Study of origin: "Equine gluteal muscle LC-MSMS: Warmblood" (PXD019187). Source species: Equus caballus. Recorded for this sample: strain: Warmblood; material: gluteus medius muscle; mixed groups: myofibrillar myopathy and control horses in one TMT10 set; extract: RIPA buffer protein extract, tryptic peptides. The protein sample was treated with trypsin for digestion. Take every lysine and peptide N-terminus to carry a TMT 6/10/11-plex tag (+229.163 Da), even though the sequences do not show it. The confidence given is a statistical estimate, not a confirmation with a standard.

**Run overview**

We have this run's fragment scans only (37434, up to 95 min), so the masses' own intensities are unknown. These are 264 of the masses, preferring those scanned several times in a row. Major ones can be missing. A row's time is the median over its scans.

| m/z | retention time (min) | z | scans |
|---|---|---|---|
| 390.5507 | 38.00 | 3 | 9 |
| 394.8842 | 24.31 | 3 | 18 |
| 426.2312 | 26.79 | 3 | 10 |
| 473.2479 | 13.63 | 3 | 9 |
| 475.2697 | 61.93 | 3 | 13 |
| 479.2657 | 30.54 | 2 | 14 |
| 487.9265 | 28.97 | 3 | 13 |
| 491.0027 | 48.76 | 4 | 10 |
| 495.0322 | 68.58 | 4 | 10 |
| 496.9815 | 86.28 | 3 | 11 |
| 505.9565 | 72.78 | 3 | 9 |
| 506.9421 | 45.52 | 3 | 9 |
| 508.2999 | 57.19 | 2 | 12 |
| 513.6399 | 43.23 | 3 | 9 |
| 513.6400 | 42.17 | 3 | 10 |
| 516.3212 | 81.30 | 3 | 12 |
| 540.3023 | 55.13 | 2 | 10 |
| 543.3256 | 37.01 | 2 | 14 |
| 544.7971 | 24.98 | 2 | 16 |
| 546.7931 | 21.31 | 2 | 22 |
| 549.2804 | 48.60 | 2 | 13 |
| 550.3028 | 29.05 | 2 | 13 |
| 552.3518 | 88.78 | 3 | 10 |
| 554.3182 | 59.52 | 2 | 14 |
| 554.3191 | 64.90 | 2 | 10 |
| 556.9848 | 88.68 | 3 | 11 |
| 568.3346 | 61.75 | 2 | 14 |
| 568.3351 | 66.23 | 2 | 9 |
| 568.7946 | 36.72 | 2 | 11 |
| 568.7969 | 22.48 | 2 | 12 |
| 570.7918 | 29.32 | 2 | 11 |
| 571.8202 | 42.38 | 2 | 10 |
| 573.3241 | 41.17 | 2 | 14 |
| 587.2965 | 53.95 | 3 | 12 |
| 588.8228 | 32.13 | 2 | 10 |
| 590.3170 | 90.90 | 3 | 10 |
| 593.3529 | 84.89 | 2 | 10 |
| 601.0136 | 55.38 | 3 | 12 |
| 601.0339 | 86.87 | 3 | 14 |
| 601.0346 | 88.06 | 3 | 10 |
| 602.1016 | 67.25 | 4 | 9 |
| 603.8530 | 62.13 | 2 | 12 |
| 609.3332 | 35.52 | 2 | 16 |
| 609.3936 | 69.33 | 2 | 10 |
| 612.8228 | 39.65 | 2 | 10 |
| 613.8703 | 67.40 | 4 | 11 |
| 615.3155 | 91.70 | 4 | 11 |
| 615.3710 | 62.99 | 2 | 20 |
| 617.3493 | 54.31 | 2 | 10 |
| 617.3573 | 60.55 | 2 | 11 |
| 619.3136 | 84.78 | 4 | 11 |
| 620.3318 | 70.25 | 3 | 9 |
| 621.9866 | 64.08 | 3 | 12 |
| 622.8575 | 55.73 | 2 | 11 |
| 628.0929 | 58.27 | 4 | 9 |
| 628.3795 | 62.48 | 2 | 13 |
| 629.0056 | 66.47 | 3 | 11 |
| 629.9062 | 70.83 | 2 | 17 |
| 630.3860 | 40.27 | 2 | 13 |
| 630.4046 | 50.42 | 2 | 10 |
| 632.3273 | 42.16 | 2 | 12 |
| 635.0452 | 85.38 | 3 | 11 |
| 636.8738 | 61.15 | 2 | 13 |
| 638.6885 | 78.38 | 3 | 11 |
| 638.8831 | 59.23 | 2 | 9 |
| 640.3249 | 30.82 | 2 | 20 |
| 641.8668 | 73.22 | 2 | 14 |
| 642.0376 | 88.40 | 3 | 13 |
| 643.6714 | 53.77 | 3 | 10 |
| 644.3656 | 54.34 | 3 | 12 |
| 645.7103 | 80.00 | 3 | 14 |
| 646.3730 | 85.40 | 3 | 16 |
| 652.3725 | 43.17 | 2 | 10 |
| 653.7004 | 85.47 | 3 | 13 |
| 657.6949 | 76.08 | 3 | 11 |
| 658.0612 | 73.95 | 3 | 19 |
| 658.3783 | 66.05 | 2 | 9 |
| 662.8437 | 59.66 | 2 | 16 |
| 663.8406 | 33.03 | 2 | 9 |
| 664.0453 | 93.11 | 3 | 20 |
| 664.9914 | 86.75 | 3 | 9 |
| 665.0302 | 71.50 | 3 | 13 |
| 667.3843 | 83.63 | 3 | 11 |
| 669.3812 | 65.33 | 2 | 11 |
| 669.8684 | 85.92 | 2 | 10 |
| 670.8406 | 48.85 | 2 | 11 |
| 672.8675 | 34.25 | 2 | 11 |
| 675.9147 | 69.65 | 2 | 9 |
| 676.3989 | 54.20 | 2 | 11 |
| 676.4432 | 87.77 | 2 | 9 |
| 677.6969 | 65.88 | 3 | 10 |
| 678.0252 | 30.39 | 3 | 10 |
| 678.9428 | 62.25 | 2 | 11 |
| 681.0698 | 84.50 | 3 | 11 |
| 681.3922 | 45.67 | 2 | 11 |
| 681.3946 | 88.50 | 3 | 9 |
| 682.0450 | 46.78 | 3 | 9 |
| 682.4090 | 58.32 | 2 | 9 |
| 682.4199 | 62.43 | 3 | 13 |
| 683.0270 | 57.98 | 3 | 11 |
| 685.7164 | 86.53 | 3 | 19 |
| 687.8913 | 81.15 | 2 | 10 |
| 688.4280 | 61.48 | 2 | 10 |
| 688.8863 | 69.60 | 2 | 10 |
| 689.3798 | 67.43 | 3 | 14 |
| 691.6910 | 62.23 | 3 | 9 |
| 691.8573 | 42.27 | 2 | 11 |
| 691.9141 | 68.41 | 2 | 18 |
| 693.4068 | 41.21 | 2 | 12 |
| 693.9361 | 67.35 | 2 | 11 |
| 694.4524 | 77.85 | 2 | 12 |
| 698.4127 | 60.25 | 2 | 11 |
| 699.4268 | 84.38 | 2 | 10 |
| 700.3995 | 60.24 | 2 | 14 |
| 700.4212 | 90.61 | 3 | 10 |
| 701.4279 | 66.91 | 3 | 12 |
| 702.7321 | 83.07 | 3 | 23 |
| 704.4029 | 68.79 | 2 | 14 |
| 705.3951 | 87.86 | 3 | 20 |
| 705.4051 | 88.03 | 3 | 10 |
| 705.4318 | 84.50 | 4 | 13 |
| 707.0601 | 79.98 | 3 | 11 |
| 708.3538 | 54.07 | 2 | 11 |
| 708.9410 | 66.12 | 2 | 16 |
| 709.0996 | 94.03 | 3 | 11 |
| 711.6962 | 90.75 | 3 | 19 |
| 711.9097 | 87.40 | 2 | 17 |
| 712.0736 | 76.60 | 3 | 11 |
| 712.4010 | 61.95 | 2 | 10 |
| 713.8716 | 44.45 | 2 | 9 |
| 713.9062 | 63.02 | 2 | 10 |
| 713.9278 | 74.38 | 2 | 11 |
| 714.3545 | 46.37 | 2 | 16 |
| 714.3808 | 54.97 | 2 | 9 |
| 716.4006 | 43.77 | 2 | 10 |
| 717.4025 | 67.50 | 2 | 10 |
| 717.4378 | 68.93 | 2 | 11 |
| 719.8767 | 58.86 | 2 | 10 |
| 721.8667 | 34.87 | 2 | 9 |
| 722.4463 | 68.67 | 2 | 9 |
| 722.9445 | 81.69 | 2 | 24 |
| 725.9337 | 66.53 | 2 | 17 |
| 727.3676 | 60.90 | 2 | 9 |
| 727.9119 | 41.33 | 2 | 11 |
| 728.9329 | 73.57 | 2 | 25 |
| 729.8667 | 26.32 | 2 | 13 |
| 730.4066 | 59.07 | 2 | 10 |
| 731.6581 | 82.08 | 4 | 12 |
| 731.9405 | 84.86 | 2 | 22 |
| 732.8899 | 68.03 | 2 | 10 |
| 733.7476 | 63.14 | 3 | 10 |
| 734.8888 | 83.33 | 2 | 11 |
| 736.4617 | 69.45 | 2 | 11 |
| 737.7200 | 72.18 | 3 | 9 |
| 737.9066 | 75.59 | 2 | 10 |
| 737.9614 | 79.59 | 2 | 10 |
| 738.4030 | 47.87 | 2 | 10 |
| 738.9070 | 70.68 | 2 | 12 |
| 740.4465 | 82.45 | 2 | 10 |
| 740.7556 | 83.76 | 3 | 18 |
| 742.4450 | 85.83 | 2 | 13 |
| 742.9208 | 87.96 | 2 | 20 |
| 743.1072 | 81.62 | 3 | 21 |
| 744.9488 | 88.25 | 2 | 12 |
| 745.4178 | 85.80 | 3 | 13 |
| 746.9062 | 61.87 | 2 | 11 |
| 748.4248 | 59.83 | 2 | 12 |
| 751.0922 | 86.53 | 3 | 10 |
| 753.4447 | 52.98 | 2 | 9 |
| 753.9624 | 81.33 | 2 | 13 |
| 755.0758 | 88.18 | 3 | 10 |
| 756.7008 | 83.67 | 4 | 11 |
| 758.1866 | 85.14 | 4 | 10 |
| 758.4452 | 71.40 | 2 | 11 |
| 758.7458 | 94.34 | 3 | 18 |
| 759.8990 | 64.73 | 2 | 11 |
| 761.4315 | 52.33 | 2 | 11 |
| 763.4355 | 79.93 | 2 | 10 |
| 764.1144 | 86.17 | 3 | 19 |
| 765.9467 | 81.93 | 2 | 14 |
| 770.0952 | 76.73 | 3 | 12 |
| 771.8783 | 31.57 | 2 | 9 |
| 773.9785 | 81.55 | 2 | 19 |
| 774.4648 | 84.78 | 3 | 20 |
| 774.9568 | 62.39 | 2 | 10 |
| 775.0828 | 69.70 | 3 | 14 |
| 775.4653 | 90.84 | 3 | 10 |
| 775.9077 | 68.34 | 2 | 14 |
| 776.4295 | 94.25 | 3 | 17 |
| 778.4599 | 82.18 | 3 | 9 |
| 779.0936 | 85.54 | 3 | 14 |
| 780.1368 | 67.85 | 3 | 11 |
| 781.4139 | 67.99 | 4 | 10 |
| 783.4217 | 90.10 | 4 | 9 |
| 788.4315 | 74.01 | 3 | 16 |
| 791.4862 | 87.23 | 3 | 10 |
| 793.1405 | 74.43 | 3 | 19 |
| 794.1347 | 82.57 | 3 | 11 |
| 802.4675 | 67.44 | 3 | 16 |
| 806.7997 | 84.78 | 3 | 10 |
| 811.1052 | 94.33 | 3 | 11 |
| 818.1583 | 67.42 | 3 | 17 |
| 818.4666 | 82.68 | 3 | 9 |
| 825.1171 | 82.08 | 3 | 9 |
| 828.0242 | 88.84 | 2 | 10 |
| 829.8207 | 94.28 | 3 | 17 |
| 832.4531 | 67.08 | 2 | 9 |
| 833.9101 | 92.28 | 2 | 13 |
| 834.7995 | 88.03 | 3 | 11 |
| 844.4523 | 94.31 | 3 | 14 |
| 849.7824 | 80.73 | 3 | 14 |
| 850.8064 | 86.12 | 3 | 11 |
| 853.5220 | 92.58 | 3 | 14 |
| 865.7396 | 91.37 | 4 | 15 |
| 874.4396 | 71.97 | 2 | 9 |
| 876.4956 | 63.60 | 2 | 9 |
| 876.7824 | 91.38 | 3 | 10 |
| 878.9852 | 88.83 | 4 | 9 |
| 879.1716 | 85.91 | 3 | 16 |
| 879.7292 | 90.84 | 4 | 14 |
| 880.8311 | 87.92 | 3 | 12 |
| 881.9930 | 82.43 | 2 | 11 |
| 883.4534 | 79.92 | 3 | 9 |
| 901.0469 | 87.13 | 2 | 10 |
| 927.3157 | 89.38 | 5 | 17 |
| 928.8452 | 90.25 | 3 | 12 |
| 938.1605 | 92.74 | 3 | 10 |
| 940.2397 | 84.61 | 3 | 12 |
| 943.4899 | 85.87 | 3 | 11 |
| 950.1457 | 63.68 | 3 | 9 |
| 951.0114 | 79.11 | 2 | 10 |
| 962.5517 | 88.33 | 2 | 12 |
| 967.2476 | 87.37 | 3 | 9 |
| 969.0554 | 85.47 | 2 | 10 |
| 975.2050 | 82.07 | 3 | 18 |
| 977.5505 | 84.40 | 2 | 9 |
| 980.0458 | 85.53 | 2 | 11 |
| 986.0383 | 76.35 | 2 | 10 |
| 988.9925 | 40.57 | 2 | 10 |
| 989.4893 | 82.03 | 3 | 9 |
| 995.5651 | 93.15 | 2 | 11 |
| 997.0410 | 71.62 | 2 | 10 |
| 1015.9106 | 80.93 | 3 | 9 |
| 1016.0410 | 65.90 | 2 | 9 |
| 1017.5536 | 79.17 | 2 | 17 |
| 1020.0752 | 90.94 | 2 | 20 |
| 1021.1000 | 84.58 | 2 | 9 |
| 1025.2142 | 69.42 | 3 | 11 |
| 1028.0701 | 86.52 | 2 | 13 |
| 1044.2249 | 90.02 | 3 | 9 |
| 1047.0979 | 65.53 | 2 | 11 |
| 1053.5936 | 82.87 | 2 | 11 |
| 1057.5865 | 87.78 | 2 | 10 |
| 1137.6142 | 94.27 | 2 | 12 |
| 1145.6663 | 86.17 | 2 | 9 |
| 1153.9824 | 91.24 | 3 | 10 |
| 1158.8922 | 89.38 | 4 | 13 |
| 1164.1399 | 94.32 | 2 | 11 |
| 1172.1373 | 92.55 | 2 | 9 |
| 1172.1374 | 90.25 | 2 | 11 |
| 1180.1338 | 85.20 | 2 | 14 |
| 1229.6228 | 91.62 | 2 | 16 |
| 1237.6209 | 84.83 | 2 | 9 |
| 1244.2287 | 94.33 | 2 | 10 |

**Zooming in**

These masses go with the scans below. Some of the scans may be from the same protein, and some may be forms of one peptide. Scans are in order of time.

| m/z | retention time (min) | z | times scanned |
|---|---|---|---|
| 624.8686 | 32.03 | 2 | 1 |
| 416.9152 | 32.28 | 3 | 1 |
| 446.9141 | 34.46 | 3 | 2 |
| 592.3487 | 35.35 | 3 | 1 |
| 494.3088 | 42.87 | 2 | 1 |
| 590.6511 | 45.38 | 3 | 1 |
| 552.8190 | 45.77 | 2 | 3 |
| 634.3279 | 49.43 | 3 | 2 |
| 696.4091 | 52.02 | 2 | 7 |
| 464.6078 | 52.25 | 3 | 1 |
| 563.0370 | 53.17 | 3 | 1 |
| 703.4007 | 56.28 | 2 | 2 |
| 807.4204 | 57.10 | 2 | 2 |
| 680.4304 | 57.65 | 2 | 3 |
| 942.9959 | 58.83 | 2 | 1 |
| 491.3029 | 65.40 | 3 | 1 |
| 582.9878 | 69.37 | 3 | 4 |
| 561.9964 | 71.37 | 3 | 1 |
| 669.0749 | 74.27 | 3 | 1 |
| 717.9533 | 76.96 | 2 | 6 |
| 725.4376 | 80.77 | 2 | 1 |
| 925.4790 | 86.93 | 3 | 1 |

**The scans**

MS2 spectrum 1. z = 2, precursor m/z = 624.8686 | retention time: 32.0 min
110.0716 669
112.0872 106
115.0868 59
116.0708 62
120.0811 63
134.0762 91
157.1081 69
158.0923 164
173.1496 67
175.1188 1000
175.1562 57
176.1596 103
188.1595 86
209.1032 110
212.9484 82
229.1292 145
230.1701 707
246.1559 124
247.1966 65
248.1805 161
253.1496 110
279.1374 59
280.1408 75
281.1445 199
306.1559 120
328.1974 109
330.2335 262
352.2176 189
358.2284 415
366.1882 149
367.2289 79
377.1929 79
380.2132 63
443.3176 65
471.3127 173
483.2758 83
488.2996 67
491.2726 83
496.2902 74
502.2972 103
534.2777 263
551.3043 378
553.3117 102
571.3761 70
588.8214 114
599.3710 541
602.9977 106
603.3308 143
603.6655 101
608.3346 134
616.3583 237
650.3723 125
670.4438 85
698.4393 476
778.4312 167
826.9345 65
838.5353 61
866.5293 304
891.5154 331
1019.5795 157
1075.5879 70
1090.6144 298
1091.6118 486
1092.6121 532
Assignment: QLQVPAHAR, high, 99%
Ion assignments: 110.0716 (immonium H), 112.0872 (immonium R-NH3), 157.1081 (y1-H2O), 158.0923 (y1-NH3), 175.1188 (y1), 209.1032 (internal AH), 229.1292 (y2-NH3), 230.1701 (whole tag), 246.1559 (y2), 280.1408 (internal AHA), 306.1559 (internal PAH), 330.2335 (a1), 358.2284 (b1), 366.1882 (y3-NH3), 377.1929 (internal PAHA), 443.3176 (a2), 471.3127 (b2), 502.2972 (b7++), 534.2777 (y5-NH3), 551.3043 (y5), 571.3761 (a3), 599.3710 (b3), 616.3583 (prec-NH3++), 650.3723 (y6), 670.4438 (a4), 698.4393 (b4), 778.4312 (y7), 838.5353 (a6), 866.5293 (b6), 891.5154 (y8)

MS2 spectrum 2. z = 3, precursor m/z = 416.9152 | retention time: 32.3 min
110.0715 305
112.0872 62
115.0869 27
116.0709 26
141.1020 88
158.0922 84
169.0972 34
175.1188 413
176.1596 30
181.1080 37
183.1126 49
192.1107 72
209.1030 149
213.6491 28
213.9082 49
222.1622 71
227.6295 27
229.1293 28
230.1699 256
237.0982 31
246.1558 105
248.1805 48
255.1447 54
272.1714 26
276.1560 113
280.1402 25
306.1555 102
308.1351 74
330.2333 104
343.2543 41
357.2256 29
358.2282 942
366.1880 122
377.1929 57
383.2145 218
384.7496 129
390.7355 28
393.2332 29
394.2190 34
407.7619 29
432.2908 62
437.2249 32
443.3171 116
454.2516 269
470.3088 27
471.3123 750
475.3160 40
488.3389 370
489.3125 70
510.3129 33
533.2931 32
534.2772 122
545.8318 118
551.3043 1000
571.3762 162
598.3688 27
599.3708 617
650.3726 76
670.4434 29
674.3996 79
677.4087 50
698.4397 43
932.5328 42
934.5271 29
Same neutral mass as scan 1, in a different charge state and at about the same time. Recurring here: scan 1's b1, b2, b3, b4, y1, y2, y5 and y6.
Assignment: QLQVPAHAR, high, 99%
Ion assignments: 110.0715 (immonium H), 112.0872 (immonium R-NH3), 141.1020 (internal PA-CO), 158.0922 (y1-NH3), 169.0972 (internal PA), 175.1188 (y1), 181.1080 (internal AH-CO), 192.1107 (y3++), 209.1030 (internal AH), 227.6295 (y4++), 229.1293 (y2-NH3), 230.1699 (whole tag), 246.1558 (y2), 276.1560 (y5++), 280.1402 (internal AHA), 306.1555 (internal PAH), 330.2333 (a1), 358.2282 (b1), 366.1880 (y3-NH3), 377.1929 (internal PAHA), 383.2145 (y3), 437.2249 (y4-NH3), 443.3171 (a2), 454.2516 (y4), 471.3123 (b2), 534.2772 (y5-NH3), 551.3043 (y5), 571.3762 (a3), 599.3708 (b3), 650.3726 (y6), 670.4434 (a4), 698.4397 (b4)

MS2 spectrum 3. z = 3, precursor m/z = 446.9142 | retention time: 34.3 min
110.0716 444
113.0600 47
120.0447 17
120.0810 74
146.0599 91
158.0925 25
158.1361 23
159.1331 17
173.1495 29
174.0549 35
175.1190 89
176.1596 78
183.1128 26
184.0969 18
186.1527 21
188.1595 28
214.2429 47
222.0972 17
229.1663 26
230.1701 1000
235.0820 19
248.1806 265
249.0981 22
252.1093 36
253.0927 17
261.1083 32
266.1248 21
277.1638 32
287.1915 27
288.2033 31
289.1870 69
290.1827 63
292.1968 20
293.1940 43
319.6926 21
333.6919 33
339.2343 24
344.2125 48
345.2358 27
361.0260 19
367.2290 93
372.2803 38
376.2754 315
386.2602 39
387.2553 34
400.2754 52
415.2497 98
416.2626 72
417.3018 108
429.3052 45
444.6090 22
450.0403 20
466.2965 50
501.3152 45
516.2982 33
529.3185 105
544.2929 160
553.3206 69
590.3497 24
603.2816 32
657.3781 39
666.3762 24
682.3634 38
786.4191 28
Assignment: NAELEHQLR, high, 99%
Ion assignments: 110.0716 (immonium H), 158.0925 (y1-NH3), 175.1190 (y1), 230.1701 (whole tag), 277.1638 (y4++), 288.2033 (y2), 344.2125 (b1), 387.2553 (a2), 415.2497 (b2), 416.2626 (y3), 516.2982 (a3), 544.2929 (b3), 553.3206 (y4), 657.3781 (b4), 682.3634 (y5), 786.4191 (b5)

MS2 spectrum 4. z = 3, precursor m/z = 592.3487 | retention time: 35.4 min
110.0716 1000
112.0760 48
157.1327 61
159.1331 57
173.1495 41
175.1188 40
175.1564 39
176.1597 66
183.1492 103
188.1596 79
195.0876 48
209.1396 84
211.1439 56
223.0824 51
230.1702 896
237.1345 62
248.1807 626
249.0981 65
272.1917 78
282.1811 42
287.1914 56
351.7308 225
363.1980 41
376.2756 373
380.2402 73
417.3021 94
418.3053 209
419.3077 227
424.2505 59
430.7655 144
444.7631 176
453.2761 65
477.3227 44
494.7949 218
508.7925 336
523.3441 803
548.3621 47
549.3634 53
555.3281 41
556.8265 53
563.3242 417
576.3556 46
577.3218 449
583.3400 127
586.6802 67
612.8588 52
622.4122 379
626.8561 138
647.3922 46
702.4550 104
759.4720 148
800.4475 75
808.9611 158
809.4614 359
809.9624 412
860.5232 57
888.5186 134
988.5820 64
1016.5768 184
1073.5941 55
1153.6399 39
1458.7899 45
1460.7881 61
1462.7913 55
Assignment: KDGEQHVFK, high, 99%
Ion assignments: 110.0716 (immonium H), 209.1396 (internal HV-CO), 230.1702 (whole tag), 237.1345 (internal HV), 351.7308 (b2++), 376.2756 (y1), 380.2402 (b3++), 444.7631 (b4++), 508.7925 (b5++), 523.3441 (y2), 577.3218 (b6++), 586.6802 (prec-NH3+++), 622.4122 (y3), 626.8561 (b7++), 702.4550 (b2), 759.4720 (b3), 860.5232 (a4), 888.5186 (b4), 988.5820 (a5), 1016.5768 (b5), 1073.5941 (y7), 1153.6399 (b6)

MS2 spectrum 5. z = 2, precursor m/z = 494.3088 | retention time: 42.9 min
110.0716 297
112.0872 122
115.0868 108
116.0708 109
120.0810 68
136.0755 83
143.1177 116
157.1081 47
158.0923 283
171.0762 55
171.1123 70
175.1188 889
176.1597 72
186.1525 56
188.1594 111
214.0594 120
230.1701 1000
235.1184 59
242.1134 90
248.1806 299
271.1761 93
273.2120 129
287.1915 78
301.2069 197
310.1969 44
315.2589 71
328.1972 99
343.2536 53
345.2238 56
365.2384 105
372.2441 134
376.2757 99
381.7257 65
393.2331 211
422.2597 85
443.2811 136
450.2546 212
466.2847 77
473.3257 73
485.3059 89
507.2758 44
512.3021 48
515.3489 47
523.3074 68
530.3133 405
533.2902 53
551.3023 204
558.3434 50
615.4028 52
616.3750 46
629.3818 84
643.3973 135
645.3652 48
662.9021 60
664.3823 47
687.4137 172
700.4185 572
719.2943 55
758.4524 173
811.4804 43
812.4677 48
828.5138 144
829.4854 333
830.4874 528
Assignment: AAASLGIR, high, 99%
Ion assignments: 112.0872 (immonium R-NH3), 157.1081 (y1-H2O), 158.0923 (y1-NH3), 175.1188 (y1), 230.1701 (whole tag), 271.1761 (y2-NH3), 273.2120 (a1), 301.2069 (b1), 328.1972 (y3-NH3), 345.2238 (y3), 372.2441 (b2), 443.2811 (b3), 485.3059 (prec-H2O++), 512.3021 (b4-H2O), 530.3133 (b4), 615.4028 (a5), 616.3750 (y6), 643.3973 (b5), 687.4137 (y7), 700.4185 (b6)

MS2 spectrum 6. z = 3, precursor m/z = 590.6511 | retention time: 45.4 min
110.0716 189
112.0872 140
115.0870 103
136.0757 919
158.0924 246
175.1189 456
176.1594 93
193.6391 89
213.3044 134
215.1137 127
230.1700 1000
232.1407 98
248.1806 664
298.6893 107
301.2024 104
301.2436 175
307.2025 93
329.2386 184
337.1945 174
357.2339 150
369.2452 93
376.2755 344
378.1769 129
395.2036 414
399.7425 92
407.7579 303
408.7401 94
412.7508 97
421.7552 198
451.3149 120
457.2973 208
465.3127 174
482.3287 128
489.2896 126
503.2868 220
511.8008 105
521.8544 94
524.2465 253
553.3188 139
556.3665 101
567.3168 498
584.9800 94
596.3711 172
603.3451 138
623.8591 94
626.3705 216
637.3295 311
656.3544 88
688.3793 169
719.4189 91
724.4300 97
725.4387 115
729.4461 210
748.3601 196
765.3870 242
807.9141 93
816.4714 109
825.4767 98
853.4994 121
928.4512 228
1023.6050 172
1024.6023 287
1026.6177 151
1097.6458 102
Assignment: RINQTYQLEYGR, high, 99%
Ion assignments: 112.0872 (immonium R-NH3), 136.0757 (immonium Y), 158.0924 (y1-NH3), 175.1189 (y1), 193.6391 (b1++), 215.1137 (y2-NH3), 230.1700 (whole tag), 232.1407 (y2), 298.6893 (b3-NH3++), 307.2025 (b3++), 378.1769 (y3-NH3), 395.2036 (y3), 412.7508 (b5-H2O++), 421.7552 (b5++), 482.3287 (b2-NH3), 503.2868 (b6++), 524.2465 (y4), 567.3168 (b7++), 584.9800 (prec-NH3+++), 596.3711 (b3-NH3), 623.8591 (b8++), 637.3295 (y5), 688.3793 (b9++), 724.4300 (b4-NH3), 748.3601 (y6-NH3), 765.3870 (y6), 825.4767 (b5-NH3), 928.4512 (y7)

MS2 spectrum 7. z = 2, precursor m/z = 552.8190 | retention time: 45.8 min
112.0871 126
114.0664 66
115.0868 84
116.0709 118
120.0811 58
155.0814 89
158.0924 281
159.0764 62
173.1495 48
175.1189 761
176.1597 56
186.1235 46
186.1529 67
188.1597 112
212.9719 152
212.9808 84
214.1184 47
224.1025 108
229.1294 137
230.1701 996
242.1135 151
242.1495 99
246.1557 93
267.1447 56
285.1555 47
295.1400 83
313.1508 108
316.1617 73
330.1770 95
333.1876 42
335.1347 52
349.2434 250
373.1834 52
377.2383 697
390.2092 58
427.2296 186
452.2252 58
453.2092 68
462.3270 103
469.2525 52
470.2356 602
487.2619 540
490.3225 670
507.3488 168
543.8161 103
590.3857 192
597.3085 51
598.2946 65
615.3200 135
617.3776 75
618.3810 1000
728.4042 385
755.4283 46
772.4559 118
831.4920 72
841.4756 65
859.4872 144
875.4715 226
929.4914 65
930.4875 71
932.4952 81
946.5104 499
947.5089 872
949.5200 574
Assignment: FLQPGSAR, high, 99%
Ion assignments: 112.0871 (immonium R-NH3), 120.0811 (immonium F), 155.0814 (internal PG), 158.0924 (y1-NH3), 159.0764 (internal SA), 175.1189 (y1), 224.1025 (internal PGS-H2O), 229.1294 (y2-NH3), 230.1701 (whole tag), 242.1135 (internal PGS), 242.1495 (internal LQ), 246.1557 (y2), 313.1508 (internal PGSA), 316.1617 (y3-NH3), 333.1876 (y3), 349.2434 (a1), 373.1834 (y4-NH3), 377.2383 (b1), 390.2092 (y4), 462.3270 (a2), 469.2525 (y5-H2O), 470.2356 (y5-NH3), 487.2619 (y5), 490.3225 (b2), 543.8161 (prec-H2O++), 590.3857 (a3), 597.3085 (y6-H2O), 598.2946 (y6-NH3), 615.3200 (y6), 618.3810 (b3), 728.4042 (y7), 755.4283 (b5-NH3), 772.4559 (b5), 831.4920 (a6), 841.4756 (b6-H2O), 859.4872 (b6)

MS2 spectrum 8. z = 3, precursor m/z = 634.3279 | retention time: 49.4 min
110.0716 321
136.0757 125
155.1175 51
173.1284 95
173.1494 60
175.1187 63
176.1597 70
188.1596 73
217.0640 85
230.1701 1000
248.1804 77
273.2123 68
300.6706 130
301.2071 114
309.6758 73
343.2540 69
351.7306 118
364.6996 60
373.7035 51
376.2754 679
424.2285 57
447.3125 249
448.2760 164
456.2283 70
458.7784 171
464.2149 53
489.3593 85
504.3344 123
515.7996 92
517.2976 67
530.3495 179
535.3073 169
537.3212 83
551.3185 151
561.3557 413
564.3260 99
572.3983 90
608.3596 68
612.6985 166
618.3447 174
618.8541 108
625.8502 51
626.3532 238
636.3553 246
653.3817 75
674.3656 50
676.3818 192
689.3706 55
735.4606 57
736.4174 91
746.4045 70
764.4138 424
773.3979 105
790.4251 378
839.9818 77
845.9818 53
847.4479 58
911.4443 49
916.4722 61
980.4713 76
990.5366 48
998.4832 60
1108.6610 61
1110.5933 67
Assignment: AFSTQM(ox)SINDGQK, high, 99%
Ion assignments: 230.1701 (whole tag), 273.2123 (a1), 301.2071 (b1), 376.2754 (y1), 448.2760 (b2), 456.2283 (y10+++), 464.2149 (internal FSTQ), 504.3344 (y2), 517.2976 (b3-H2O), 535.3073 (b3), 561.3557 (y3), 608.3596 (a4), 618.3447 (b4-H2O), 636.3553 (b4), 676.3818 (y4), 736.4174 (a5), 746.4045 (b5-H2O), 764.4138 (b5), 773.3979 (y5-NH3), 790.4251 (y5), 847.4479 (b6-CH4SO), 911.4443 (b6), 980.4713 (b7-H2O), 990.5366 (y7), 998.4832 (b7)

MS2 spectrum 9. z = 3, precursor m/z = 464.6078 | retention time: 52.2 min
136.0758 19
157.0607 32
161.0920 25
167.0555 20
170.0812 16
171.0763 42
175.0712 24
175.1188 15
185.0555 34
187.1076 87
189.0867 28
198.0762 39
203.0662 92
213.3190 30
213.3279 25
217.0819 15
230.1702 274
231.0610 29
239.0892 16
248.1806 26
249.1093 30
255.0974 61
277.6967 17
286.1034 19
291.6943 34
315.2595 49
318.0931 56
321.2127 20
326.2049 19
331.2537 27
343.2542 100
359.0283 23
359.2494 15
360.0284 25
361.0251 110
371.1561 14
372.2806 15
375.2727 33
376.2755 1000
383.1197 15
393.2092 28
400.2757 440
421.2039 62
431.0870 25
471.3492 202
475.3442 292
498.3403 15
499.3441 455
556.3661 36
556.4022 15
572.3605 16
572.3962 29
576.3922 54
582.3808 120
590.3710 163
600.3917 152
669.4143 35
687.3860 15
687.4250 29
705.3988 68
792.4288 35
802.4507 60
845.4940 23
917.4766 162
Assignment: LGVTSDDVK, high, 99%
Ion assignments: 161.0920 (internal TS-CO), 171.0763 (internal TS-H2O), 175.0712 (internal SD-CO), 185.0555 (internal SD-H2O), 189.0867 (internal TS), 203.0662 (internal SD), 230.1702 (whole tag), 231.0610 (internal DD), 315.2595 (a1), 318.0931 (internal SDD), 343.2542 (b1), 359.2494 (y1-NH3), 372.2806 (a2), 376.2755 (y1), 400.2757 (b2), 471.3492 (a3), 475.3442 (y2), 499.3441 (b3), 572.3605 (y3-H2O), 572.3962 (a4), 582.3808 (b4-H2O), 590.3710 (y3), 600.3917 (b4), 669.4143 (b5-H2O), 687.3860 (y4-H2O), 687.4250 (b5), 705.3988 (y4), 792.4288 (y5), 802.4507 (b6), 917.4766 (b7)

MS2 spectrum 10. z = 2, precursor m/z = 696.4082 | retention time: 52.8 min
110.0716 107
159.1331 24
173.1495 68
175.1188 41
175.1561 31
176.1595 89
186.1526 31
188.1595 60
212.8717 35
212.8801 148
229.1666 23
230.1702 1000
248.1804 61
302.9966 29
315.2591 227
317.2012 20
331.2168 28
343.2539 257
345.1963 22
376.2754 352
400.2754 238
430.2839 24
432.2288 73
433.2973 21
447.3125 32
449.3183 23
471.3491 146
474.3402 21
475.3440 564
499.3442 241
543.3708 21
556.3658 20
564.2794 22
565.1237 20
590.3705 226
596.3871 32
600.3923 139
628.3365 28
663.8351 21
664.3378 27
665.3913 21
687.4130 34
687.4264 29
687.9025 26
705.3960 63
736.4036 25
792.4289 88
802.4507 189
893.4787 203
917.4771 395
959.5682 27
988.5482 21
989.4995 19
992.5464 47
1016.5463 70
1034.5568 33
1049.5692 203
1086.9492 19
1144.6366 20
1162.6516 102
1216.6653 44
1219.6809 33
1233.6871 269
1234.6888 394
The same neutral mass as scan 9, at another charge. Recurring here: that scan's b5, b6, b7, y1, y2, y3, y4 and y5.
Assignment: LGVTSDDVK, high, 99%
Ion assignments: 230.1702 (whole tag), 315.2591 (a1), 343.2539 (b1), 376.2754 (y1), 400.2754 (b2), 471.3491 (a3), 475.3440 (y2), 499.3442 (b3), 590.3705 (y3), 600.3923 (b4), 687.4264 (b5), 687.9025 (prec-NH3++), 705.3960 (y4), 792.4289 (y5), 802.4507 (b6), 893.4787 (y6), 917.4771 (b7), 988.5482 (a8), 992.5464 (y7), 1016.5463 (b8), 1049.5692 (y8)

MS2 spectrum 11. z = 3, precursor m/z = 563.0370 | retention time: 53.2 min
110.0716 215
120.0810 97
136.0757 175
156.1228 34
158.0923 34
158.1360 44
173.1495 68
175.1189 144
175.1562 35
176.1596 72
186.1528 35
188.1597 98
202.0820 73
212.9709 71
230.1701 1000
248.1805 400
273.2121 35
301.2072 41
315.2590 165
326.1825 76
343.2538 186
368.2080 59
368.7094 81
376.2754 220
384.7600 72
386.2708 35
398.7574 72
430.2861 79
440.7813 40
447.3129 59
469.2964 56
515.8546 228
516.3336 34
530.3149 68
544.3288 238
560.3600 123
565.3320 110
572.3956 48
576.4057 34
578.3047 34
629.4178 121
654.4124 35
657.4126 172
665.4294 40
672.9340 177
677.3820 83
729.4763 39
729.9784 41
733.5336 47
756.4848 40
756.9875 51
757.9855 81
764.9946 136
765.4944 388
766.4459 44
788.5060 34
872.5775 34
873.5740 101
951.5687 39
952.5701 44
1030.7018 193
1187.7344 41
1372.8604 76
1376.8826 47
Assignment: ISNLPTVKK, high, 99%
Ion assignments: 230.1701 (whole tag), 315.2590 (a1), 343.2538 (b1), 376.2754 (y1), 430.2861 (b2), 515.8546 (y5++), 516.3336 (a3), 544.3288 (b3), 572.3956 (y6++), 629.4178 (y7++), 657.4126 (b4), 672.9340 (y8++), 733.5336 (y2), 1030.7018 (y5)

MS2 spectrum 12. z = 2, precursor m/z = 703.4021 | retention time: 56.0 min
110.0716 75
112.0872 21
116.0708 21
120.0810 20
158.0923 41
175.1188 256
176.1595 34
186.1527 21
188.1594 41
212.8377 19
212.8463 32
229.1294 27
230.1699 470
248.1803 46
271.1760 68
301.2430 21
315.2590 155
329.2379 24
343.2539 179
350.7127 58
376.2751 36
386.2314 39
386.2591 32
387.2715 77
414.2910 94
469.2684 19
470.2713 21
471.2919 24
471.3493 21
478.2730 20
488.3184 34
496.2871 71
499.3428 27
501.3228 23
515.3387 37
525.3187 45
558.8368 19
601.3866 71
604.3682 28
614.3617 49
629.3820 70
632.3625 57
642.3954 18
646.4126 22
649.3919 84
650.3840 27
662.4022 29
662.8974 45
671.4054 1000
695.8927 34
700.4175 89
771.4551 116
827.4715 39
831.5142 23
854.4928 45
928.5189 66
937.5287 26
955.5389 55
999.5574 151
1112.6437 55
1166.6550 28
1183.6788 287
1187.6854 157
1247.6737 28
Assignment: LATNAAM(ox)TVLR, high, 99%
Ion assignments: 112.0872 (immonium R-NH3), 158.0923 (y1-NH3), 175.1188 (y1), 230.1699 (whole tag), 271.1760 (y2-NH3), 315.2590 (a1), 343.2539 (b1), 387.2715 (y3), 414.2910 (b2), 471.2919 (y4-NH3), 488.3184 (y4), 515.3387 (b3), 601.3866 (a4), 629.3820 (b4), 642.3954 (y6-CH4SO), 671.4054 (prec-CH4SO++), 700.4175 (b5), 771.4551 (b6), 827.4715 (y8-CH4SO), 854.4928 (b7-CH4SO), 928.5189 (y9-CH4SO), 955.5389 (b8-CH4SO), 999.5574 (y10-CH4SO)

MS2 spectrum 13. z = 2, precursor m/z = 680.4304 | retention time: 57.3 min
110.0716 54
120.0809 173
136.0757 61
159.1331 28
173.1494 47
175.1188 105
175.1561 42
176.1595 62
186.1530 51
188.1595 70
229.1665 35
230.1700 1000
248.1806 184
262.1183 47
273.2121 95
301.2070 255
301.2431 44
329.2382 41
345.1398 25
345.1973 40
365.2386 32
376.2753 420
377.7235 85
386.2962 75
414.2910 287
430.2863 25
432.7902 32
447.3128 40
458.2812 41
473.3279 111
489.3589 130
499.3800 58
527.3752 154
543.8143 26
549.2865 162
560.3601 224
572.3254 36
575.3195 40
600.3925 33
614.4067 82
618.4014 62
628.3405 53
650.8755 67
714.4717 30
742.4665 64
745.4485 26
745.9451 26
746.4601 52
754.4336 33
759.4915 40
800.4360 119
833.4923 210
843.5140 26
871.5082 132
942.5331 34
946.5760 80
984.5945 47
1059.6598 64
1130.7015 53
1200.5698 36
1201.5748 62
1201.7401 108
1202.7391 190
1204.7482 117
Assignment: ALISQEIK, high, 99%
Ion assignments: 230.1700 (whole tag), 273.2121 (a1), 301.2070 (b1), 345.1398 (internal SQE), 376.2753 (y1), 386.2962 (a2), 414.2910 (b2), 489.3589 (y2), 499.3800 (a3), 527.3752 (b3), 600.3925 (y3-H2O), 614.4067 (b4), 618.4014 (y3), 714.4717 (a5), 742.4665 (b5), 746.4601 (y4), 833.4923 (y5), 843.5140 (a6), 871.5082 (b6), 946.5760 (y6), 984.5945 (b7), 1059.6598 (y7)

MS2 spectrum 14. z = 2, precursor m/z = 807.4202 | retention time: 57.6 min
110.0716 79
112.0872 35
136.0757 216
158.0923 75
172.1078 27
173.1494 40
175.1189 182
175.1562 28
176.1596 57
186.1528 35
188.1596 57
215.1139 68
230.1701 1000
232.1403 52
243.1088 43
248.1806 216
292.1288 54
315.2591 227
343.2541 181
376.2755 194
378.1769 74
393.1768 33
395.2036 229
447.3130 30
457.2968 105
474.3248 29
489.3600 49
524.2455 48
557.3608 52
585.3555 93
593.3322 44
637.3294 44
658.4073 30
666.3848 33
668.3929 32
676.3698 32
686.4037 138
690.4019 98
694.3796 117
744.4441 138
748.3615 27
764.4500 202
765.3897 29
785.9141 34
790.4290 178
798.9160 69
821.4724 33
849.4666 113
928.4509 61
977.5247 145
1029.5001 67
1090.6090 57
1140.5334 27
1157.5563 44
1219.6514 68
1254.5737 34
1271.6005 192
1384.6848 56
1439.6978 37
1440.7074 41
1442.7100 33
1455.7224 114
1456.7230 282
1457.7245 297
Against scan 6, the neutral mass is about 156.11 Da lighter. Shared peaks include that scan's y1, y2, y3, y4, y5, y6 and y7.
Assignment: INQTYQLEYGR, high, 99%
Ion assignments: 112.0872 (immonium R-NH3), 136.0757 (immonium Y), 158.0923 (y1-NH3), 175.1189 (y1), 215.1139 (y2-NH3), 230.1701 (whole tag), 232.1403 (y2), 243.1088 (internal NQ), 292.1288 (internal YQ), 315.2591 (a1), 343.2541 (b1), 378.1769 (y3-NH3), 393.1768 (internal QTY), 395.2036 (y3), 457.2968 (b2), 524.2455 (y4), 557.3608 (a3), 585.3555 (b3), 637.3294 (y5), 658.4073 (a4), 668.3929 (b4-H2O), 686.4037 (b4), 748.3615 (y6-NH3), 765.3897 (y6), 798.9160 (prec-NH3++), 821.4724 (a5), 849.4666 (b5), 928.4509 (y7), 977.5247 (b6), 1029.5001 (y8), 1090.6090 (b7), 1140.5334 (y9-NH3), 1157.5563 (y9), 1219.6514 (b8), 1254.5737 (y10-NH3), 1271.6005 (y10)

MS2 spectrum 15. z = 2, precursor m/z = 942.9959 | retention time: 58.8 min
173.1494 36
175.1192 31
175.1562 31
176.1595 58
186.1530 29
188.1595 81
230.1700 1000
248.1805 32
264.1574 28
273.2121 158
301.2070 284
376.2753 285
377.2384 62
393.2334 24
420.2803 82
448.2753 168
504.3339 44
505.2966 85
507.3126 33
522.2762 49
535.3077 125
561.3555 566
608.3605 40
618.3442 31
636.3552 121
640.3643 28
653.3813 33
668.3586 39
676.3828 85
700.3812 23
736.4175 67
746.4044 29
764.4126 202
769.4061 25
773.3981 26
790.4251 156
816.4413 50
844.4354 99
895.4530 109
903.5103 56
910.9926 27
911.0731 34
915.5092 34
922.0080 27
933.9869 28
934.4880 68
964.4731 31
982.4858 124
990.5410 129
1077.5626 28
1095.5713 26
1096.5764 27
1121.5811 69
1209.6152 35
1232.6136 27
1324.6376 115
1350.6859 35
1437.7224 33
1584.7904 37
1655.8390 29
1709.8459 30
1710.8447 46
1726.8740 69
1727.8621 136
Against scan 8, the neutral mass is about 15.98 Da lighter. The peaks in common include scan 8's b4, b5, y1, y2, y3, y4, y5 and y7. Moved by the same mass: scan 8's b6 to 895.4530, b7 to 982.4858.
Assignment: AFSTQMSINDGQK, high, 99%
Ion assignments: 230.1700 (whole tag), 273.2121 (a1), 301.2070 (b1), 376.2753 (y1), 420.2803 (a2), 448.2753 (b2), 504.3339 (y2), 507.3126 (a3), 535.3077 (b3), 561.3555 (y3), 608.3605 (a4), 618.3442 (b4-H2O), 636.3552 (b4), 676.3828 (y4), 736.4175 (a5), 746.4044 (b5-H2O), 764.4126 (b5), 773.3981 (y5-NH3), 790.4251 (y5), 895.4530 (b6), 903.5103 (y6), 933.9869 (prec-H2O++), 934.4880 (prec-NH3++), 964.4731 (b7-H2O), 982.4858 (b7), 990.5410 (y7), 1077.5626 (b8-H2O), 1095.5713 (b8), 1096.5764 (b8 iso1), 1121.5811 (y8), 1209.6152 (b9), 1232.6136 (y9-NH3), 1324.6376 (b10), 1350.6859 (y10), 1437.7224 (y11), 1584.7904 (y12)

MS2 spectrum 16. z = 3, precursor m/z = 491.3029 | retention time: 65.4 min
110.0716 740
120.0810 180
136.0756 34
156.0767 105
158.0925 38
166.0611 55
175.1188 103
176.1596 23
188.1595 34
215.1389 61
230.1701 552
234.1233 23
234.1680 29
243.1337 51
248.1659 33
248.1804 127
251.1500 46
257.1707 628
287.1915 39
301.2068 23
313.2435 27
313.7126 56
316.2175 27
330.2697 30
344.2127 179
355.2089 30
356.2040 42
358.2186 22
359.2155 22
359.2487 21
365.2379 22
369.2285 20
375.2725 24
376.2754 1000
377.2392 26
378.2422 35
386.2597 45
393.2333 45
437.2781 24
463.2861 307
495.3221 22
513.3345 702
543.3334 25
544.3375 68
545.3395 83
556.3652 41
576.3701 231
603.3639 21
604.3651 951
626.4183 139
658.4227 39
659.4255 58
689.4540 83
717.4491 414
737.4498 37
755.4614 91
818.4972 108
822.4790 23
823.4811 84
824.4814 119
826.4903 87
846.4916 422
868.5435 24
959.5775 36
Assignment: GGFLLEIHK, high, 99%
Ion assignments: 110.0716 (immonium H), 120.0810 (immonium F), 215.1389 (internal LE-CO), 230.1701 (whole tag), 243.1337 (internal LE), 251.1500 (internal IH), 257.1707 (y2++), 287.1915 (b1), 313.7126 (y3++), 316.2175 (a2), 344.2127 (b2), 359.2487 (y1-NH3), 369.2285 (y4-H2O++), 376.2754 (y1), 463.2861 (a3), 495.3221 (y2-H2O), 513.3345 (y2), 576.3701 (a4), 604.3651 (b4), 626.4183 (y3), 689.4540 (a5), 717.4491 (b5), 737.4498 (y4-H2O), 755.4614 (y4), 818.4972 (a6), 846.4916 (b6), 868.5435 (y5), 959.5775 (b7)

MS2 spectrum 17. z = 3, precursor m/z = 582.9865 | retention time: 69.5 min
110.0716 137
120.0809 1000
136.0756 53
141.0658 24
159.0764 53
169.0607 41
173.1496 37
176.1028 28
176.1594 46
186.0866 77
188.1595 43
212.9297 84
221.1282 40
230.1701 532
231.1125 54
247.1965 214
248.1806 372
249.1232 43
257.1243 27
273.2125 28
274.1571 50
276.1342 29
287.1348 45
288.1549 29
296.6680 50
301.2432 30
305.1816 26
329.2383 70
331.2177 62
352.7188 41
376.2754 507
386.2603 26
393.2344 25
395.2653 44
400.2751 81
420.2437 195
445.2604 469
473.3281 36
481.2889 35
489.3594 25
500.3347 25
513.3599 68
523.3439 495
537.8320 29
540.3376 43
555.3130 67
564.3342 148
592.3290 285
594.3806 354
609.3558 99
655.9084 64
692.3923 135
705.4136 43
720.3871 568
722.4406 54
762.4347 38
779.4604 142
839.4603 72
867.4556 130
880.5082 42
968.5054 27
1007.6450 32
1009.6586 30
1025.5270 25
Assignment: TNFQFTGQAFK, high, 99%
Ion assignments: 120.0809 (immonium F), 141.0658 (internal TG-H2O), 159.0764 (internal TG), 186.0866 (internal GQ), 221.1282 (internal FT-CO), 230.1701 (whole tag), 231.1125 (internal FT-H2O), 249.1232 (internal FT), 257.1243 (internal GQA), 276.1342 (internal FQ), 287.1348 (internal TGQ), 331.2177 (b1), 376.2754 (y1), 445.2604 (b2), 523.3439 (y2), 564.3342 (a3), 592.3290 (b3), 594.3806 (y3), 692.3923 (a4), 705.4136 (y4-NH3), 720.3871 (b4), 722.4406 (y4), 762.4347 (y5-NH3), 779.4604 (y5), 839.4603 (a5), 867.4556 (b5), 880.5082 (y6), 968.5054 (b6), 1025.5270 (b7)

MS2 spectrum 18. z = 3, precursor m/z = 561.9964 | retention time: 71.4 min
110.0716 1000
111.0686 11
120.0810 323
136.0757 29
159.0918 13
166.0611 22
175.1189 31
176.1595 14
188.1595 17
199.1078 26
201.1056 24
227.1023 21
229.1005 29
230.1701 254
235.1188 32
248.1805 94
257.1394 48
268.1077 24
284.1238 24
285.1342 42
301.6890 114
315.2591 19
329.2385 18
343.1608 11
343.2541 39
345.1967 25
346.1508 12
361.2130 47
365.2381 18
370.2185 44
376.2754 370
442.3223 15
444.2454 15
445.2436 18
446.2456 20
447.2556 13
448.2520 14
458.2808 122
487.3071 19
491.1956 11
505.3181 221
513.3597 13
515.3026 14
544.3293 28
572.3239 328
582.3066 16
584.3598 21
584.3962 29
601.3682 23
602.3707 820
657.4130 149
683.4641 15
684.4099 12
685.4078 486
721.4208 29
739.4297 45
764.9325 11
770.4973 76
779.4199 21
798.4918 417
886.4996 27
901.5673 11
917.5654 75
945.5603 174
Assignment: LDNLLFHPEK, high, 99%
Ion assignments: 110.0716 (immonium H), 120.0810 (immonium F), 199.1078 (internal PE-CO), 227.1023 (internal PE), 230.1701 (whole tag), 235.1188 (internal HP), 257.1394 (internal FH-CO), 285.1342 (internal FH), 301.6890 (y3++), 315.2591 (a1), 343.1608 (internal DNL), 343.2541 (b1), 361.2130 (y4-H2O++), 370.2185 (y4++), 376.2754 (y1), 458.2808 (b2), 487.3071 (y2-H2O), 505.3181 (y2), 544.3293 (a3), 572.3239 (b3), 584.3598 (y3-H2O), 602.3707 (y3), 657.4130 (a4), 685.4078 (b4), 721.4208 (y4-H2O), 739.4297 (y4), 770.4973 (a5), 798.4918 (b5), 886.4996 (y5), 917.5654 (a6), 945.5603 (b6)

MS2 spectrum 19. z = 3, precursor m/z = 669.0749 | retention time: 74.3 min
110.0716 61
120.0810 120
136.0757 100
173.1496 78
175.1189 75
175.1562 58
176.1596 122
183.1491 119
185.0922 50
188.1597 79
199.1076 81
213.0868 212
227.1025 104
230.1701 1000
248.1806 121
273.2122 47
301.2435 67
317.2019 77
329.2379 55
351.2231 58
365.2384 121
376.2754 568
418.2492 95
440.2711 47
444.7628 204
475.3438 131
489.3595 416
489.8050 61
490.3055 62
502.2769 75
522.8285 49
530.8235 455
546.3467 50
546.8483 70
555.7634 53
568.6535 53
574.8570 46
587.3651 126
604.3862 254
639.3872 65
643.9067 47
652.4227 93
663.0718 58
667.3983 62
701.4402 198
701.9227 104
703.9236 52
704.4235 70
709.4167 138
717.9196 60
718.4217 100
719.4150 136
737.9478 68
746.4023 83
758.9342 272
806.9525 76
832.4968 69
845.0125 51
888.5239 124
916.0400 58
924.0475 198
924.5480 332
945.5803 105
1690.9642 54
Assignment: STIGKDLIDDLK, high, 99%
Ion assignments: 230.1701 (whole tag), 317.2019 (b1), 376.2754 (y1), 418.2492 (b2), 489.3595 (y2), 530.8235 (b6++), 587.3651 (b7++), 604.3862 (y3), 643.9067 (b8++), 663.0718 (prec-H2O+++), 719.4150 (y4), 737.9478 (y9++), 758.9342 (b10++), 832.4968 (y5), 845.0125 (y11++)

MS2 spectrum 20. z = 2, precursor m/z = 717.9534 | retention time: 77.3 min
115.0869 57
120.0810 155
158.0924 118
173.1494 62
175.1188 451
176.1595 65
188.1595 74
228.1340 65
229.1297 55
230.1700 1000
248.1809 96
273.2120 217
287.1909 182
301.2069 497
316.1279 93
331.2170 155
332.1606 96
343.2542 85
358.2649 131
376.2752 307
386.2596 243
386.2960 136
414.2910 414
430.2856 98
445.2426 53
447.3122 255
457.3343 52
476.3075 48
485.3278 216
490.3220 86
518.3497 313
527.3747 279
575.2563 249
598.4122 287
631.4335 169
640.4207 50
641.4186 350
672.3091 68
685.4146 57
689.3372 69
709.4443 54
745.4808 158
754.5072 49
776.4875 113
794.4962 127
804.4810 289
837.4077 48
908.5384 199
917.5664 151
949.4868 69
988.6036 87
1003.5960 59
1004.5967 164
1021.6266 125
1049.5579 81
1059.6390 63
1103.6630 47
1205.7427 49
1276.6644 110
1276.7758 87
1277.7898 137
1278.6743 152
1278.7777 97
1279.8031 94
Assignment: AILNYIAAK, high, 99%
Ion assignments: 228.1340 (internal LN), 230.1700 (whole tag), 273.2120 (a1), 301.2069 (b1), 358.2649 (y1-H2O), 376.2752 (y1), 386.2960 (a2), 414.2910 (b2), 430.2856 (y2-NH3), 447.3122 (y2), 518.3497 (y3), 527.3747 (b3), 631.4335 (y4), 641.4186 (b4), 709.4443 (prec-NH3++), 776.4875 (a5), 794.4962 (y5), 804.4810 (b5), 908.5384 (y6), 917.5664 (b6), 988.6036 (b7), 1004.5967 (y7-NH3), 1021.6266 (y7), 1059.6390 (b8)

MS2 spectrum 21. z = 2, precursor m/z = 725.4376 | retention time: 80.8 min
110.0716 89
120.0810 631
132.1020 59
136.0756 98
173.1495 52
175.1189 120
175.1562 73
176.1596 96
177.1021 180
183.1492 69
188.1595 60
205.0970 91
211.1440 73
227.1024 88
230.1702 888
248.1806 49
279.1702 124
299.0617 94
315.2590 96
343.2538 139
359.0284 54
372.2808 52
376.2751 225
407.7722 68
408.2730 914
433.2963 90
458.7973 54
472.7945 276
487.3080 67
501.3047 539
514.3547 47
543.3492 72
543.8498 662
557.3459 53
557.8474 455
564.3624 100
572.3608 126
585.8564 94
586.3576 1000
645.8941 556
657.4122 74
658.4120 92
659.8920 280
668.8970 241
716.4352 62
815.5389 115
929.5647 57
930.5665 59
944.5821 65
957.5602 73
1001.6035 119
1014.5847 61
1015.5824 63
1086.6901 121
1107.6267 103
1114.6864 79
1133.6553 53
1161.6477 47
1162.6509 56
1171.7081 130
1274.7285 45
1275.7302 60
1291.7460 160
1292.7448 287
Assignment: LKDEGLGFL, high, 99%
Ion assignments: 120.0810 (immonium F), 132.1020 (y1), 230.1702 (whole tag), 279.1702 (y2), 315.2590 (a1), 343.2538 (b1), 472.7945 (b4++), 501.3047 (b5++), 557.8474 (b6++), 586.3576 (b7++), 659.8920 (b8++), 716.4352 (prec-H2O++), 815.5389 (b3), 944.5821 (b4), 1001.6035 (b5), 1086.6901 (a6), 1107.6267 (y8), 1114.6864 (b6), 1171.7081 (b7)

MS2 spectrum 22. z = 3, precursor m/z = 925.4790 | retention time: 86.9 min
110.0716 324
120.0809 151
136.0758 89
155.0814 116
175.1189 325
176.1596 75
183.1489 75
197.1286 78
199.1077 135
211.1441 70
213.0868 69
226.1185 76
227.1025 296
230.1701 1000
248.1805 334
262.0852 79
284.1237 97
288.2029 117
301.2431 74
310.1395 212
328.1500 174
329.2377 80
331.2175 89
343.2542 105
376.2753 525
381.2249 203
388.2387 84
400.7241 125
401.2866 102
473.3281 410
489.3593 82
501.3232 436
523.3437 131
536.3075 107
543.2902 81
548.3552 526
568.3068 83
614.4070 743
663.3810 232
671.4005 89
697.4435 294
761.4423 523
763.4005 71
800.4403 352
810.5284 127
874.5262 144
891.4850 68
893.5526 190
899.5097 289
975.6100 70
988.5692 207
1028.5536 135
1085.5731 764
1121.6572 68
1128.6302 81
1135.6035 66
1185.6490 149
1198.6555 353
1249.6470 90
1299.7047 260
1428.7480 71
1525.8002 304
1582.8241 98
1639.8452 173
Assignment: TGILM(ox)LNM(ox)GGPETLGEVHDFLLR, high, 99%
Ion assignments: 110.0716 (immonium H), 120.0809 (immonium F), 155.0814 (internal GP), 175.1189 (y1), 199.1077 (internal PE-CO), 227.1025 (internal PE), 230.1701 (whole tag), 262.0852 (internal NM(ox)), 284.1237 (internal GPE), 288.2029 (y2), 310.1395 (internal PET-H2O), 328.1500 (internal PET), 331.2175 (b1), 388.2387 (b2), 400.7241 (y6++), 401.2866 (y3), 473.3281 (a3), 501.3232 (b3), 543.2902 (y9++), 548.3552 (y4), 614.4070 (b4), 663.3810 (y5), 697.4435 (b5-CH4SO), 761.4423 (b5), 763.4005 (y13++), 800.4403 (y6), 810.5284 (b6-CH4SO), 874.5262 (b6), 899.5097 (y7), 988.5692 (b7), 1028.5536 (y8), 1085.5731 (y9), 1128.6302 (b9-CH4SO), 1135.6035 (b8), 1185.6490 (b10-CH4SO), 1198.6555 (y10), 1249.6470 (b10), 1299.7047 (y11), 1428.7480 (y12), 1525.8002 (y13), 1582.8241 (y14), 1639.8452 (y15)

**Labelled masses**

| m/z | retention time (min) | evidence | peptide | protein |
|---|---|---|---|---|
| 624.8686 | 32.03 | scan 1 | QLQVPAHAR | CFB |
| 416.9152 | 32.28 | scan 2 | QLQVPAHAR | CFB |
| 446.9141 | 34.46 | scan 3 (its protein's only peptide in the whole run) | NAELEHQLR | HOMER3 (rests on one peptide) |
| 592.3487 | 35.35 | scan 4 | KDGEQHVFK | CFB |
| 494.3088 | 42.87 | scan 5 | AAASLGIR | ACAD10 |
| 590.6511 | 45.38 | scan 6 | RINQTYQLEYGR | ANXA4 |
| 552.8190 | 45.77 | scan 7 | FLQPGSAR | Glutathione S-transferase (A0A9L0SD08) |
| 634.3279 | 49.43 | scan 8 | AFSTQM(ox)SINDGQK | TTN |
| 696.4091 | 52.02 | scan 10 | LGVTSDDVK | MDH1 |
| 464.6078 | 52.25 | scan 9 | LGVTSDDVK | MDH1 |
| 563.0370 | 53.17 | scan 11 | ISNLPTVKK | Glutathione S-transferase (A0A9L0SD08) |
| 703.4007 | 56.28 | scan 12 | LATNAAM(ox)TVLR | CCT8 |
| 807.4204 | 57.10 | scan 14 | INQTYQLEYGR | ANXA4 |
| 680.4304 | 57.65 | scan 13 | ALISQEIK | TTN |
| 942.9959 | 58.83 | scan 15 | AFSTQMSINDGQK | TTN |
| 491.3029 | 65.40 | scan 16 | GGFLLEIHK | TTN |
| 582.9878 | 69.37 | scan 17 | TNFQFTGQAFK | TTN |
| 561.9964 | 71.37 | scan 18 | LDNLLFHPEK | ACAD10 |
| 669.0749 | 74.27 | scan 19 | STIGKDLIDDLK | ANXA4 |
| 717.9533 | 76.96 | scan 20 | AILNYIAAK | Glutathione S-transferase (A0A9L0SD08) |
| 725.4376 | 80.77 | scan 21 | LKDEGLGFL | CFB |
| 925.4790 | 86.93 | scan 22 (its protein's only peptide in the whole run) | TGILM(ox)LNM(ox)GGPETLGEVHDFLLR | FECH (rests on one peptide) |

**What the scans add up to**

- Scans 1, 2, 4 and 21: 3 peptides of Complement factor B (CFB, A0A3Q2IDD2). These scans cover residues 446-454, 735-743 and 760-768 of its 768 residues.
- Scans 5 and 18: 2 peptides of Acyl-CoA dehydrogenase family member 10 (ACAD10, A0A3Q2I7J0). These scans cover residues 243-250 and 489-498 of its 1082 residues.
- Scans 6, 14 and 19: 3 peptides of Annexin (ANXA4, F6S9R7). These scans cover residues 60-71 and 125-136 of its 321 residues.
- Scans 7, 11 and 20: 3 peptides of Glutathione S-transferase (A0A9L0SD08). These scans cover residues 70-78 and 299-315 of its 333 residues.
- Scans 8, 13, 15, 16 and 17: 4 peptides of Titin (TTN, A0A5F5PKC5). These scans cover residues 33698-33708, 33840-33848, 33911-33918 and 33978-33990 of its 34359 residues.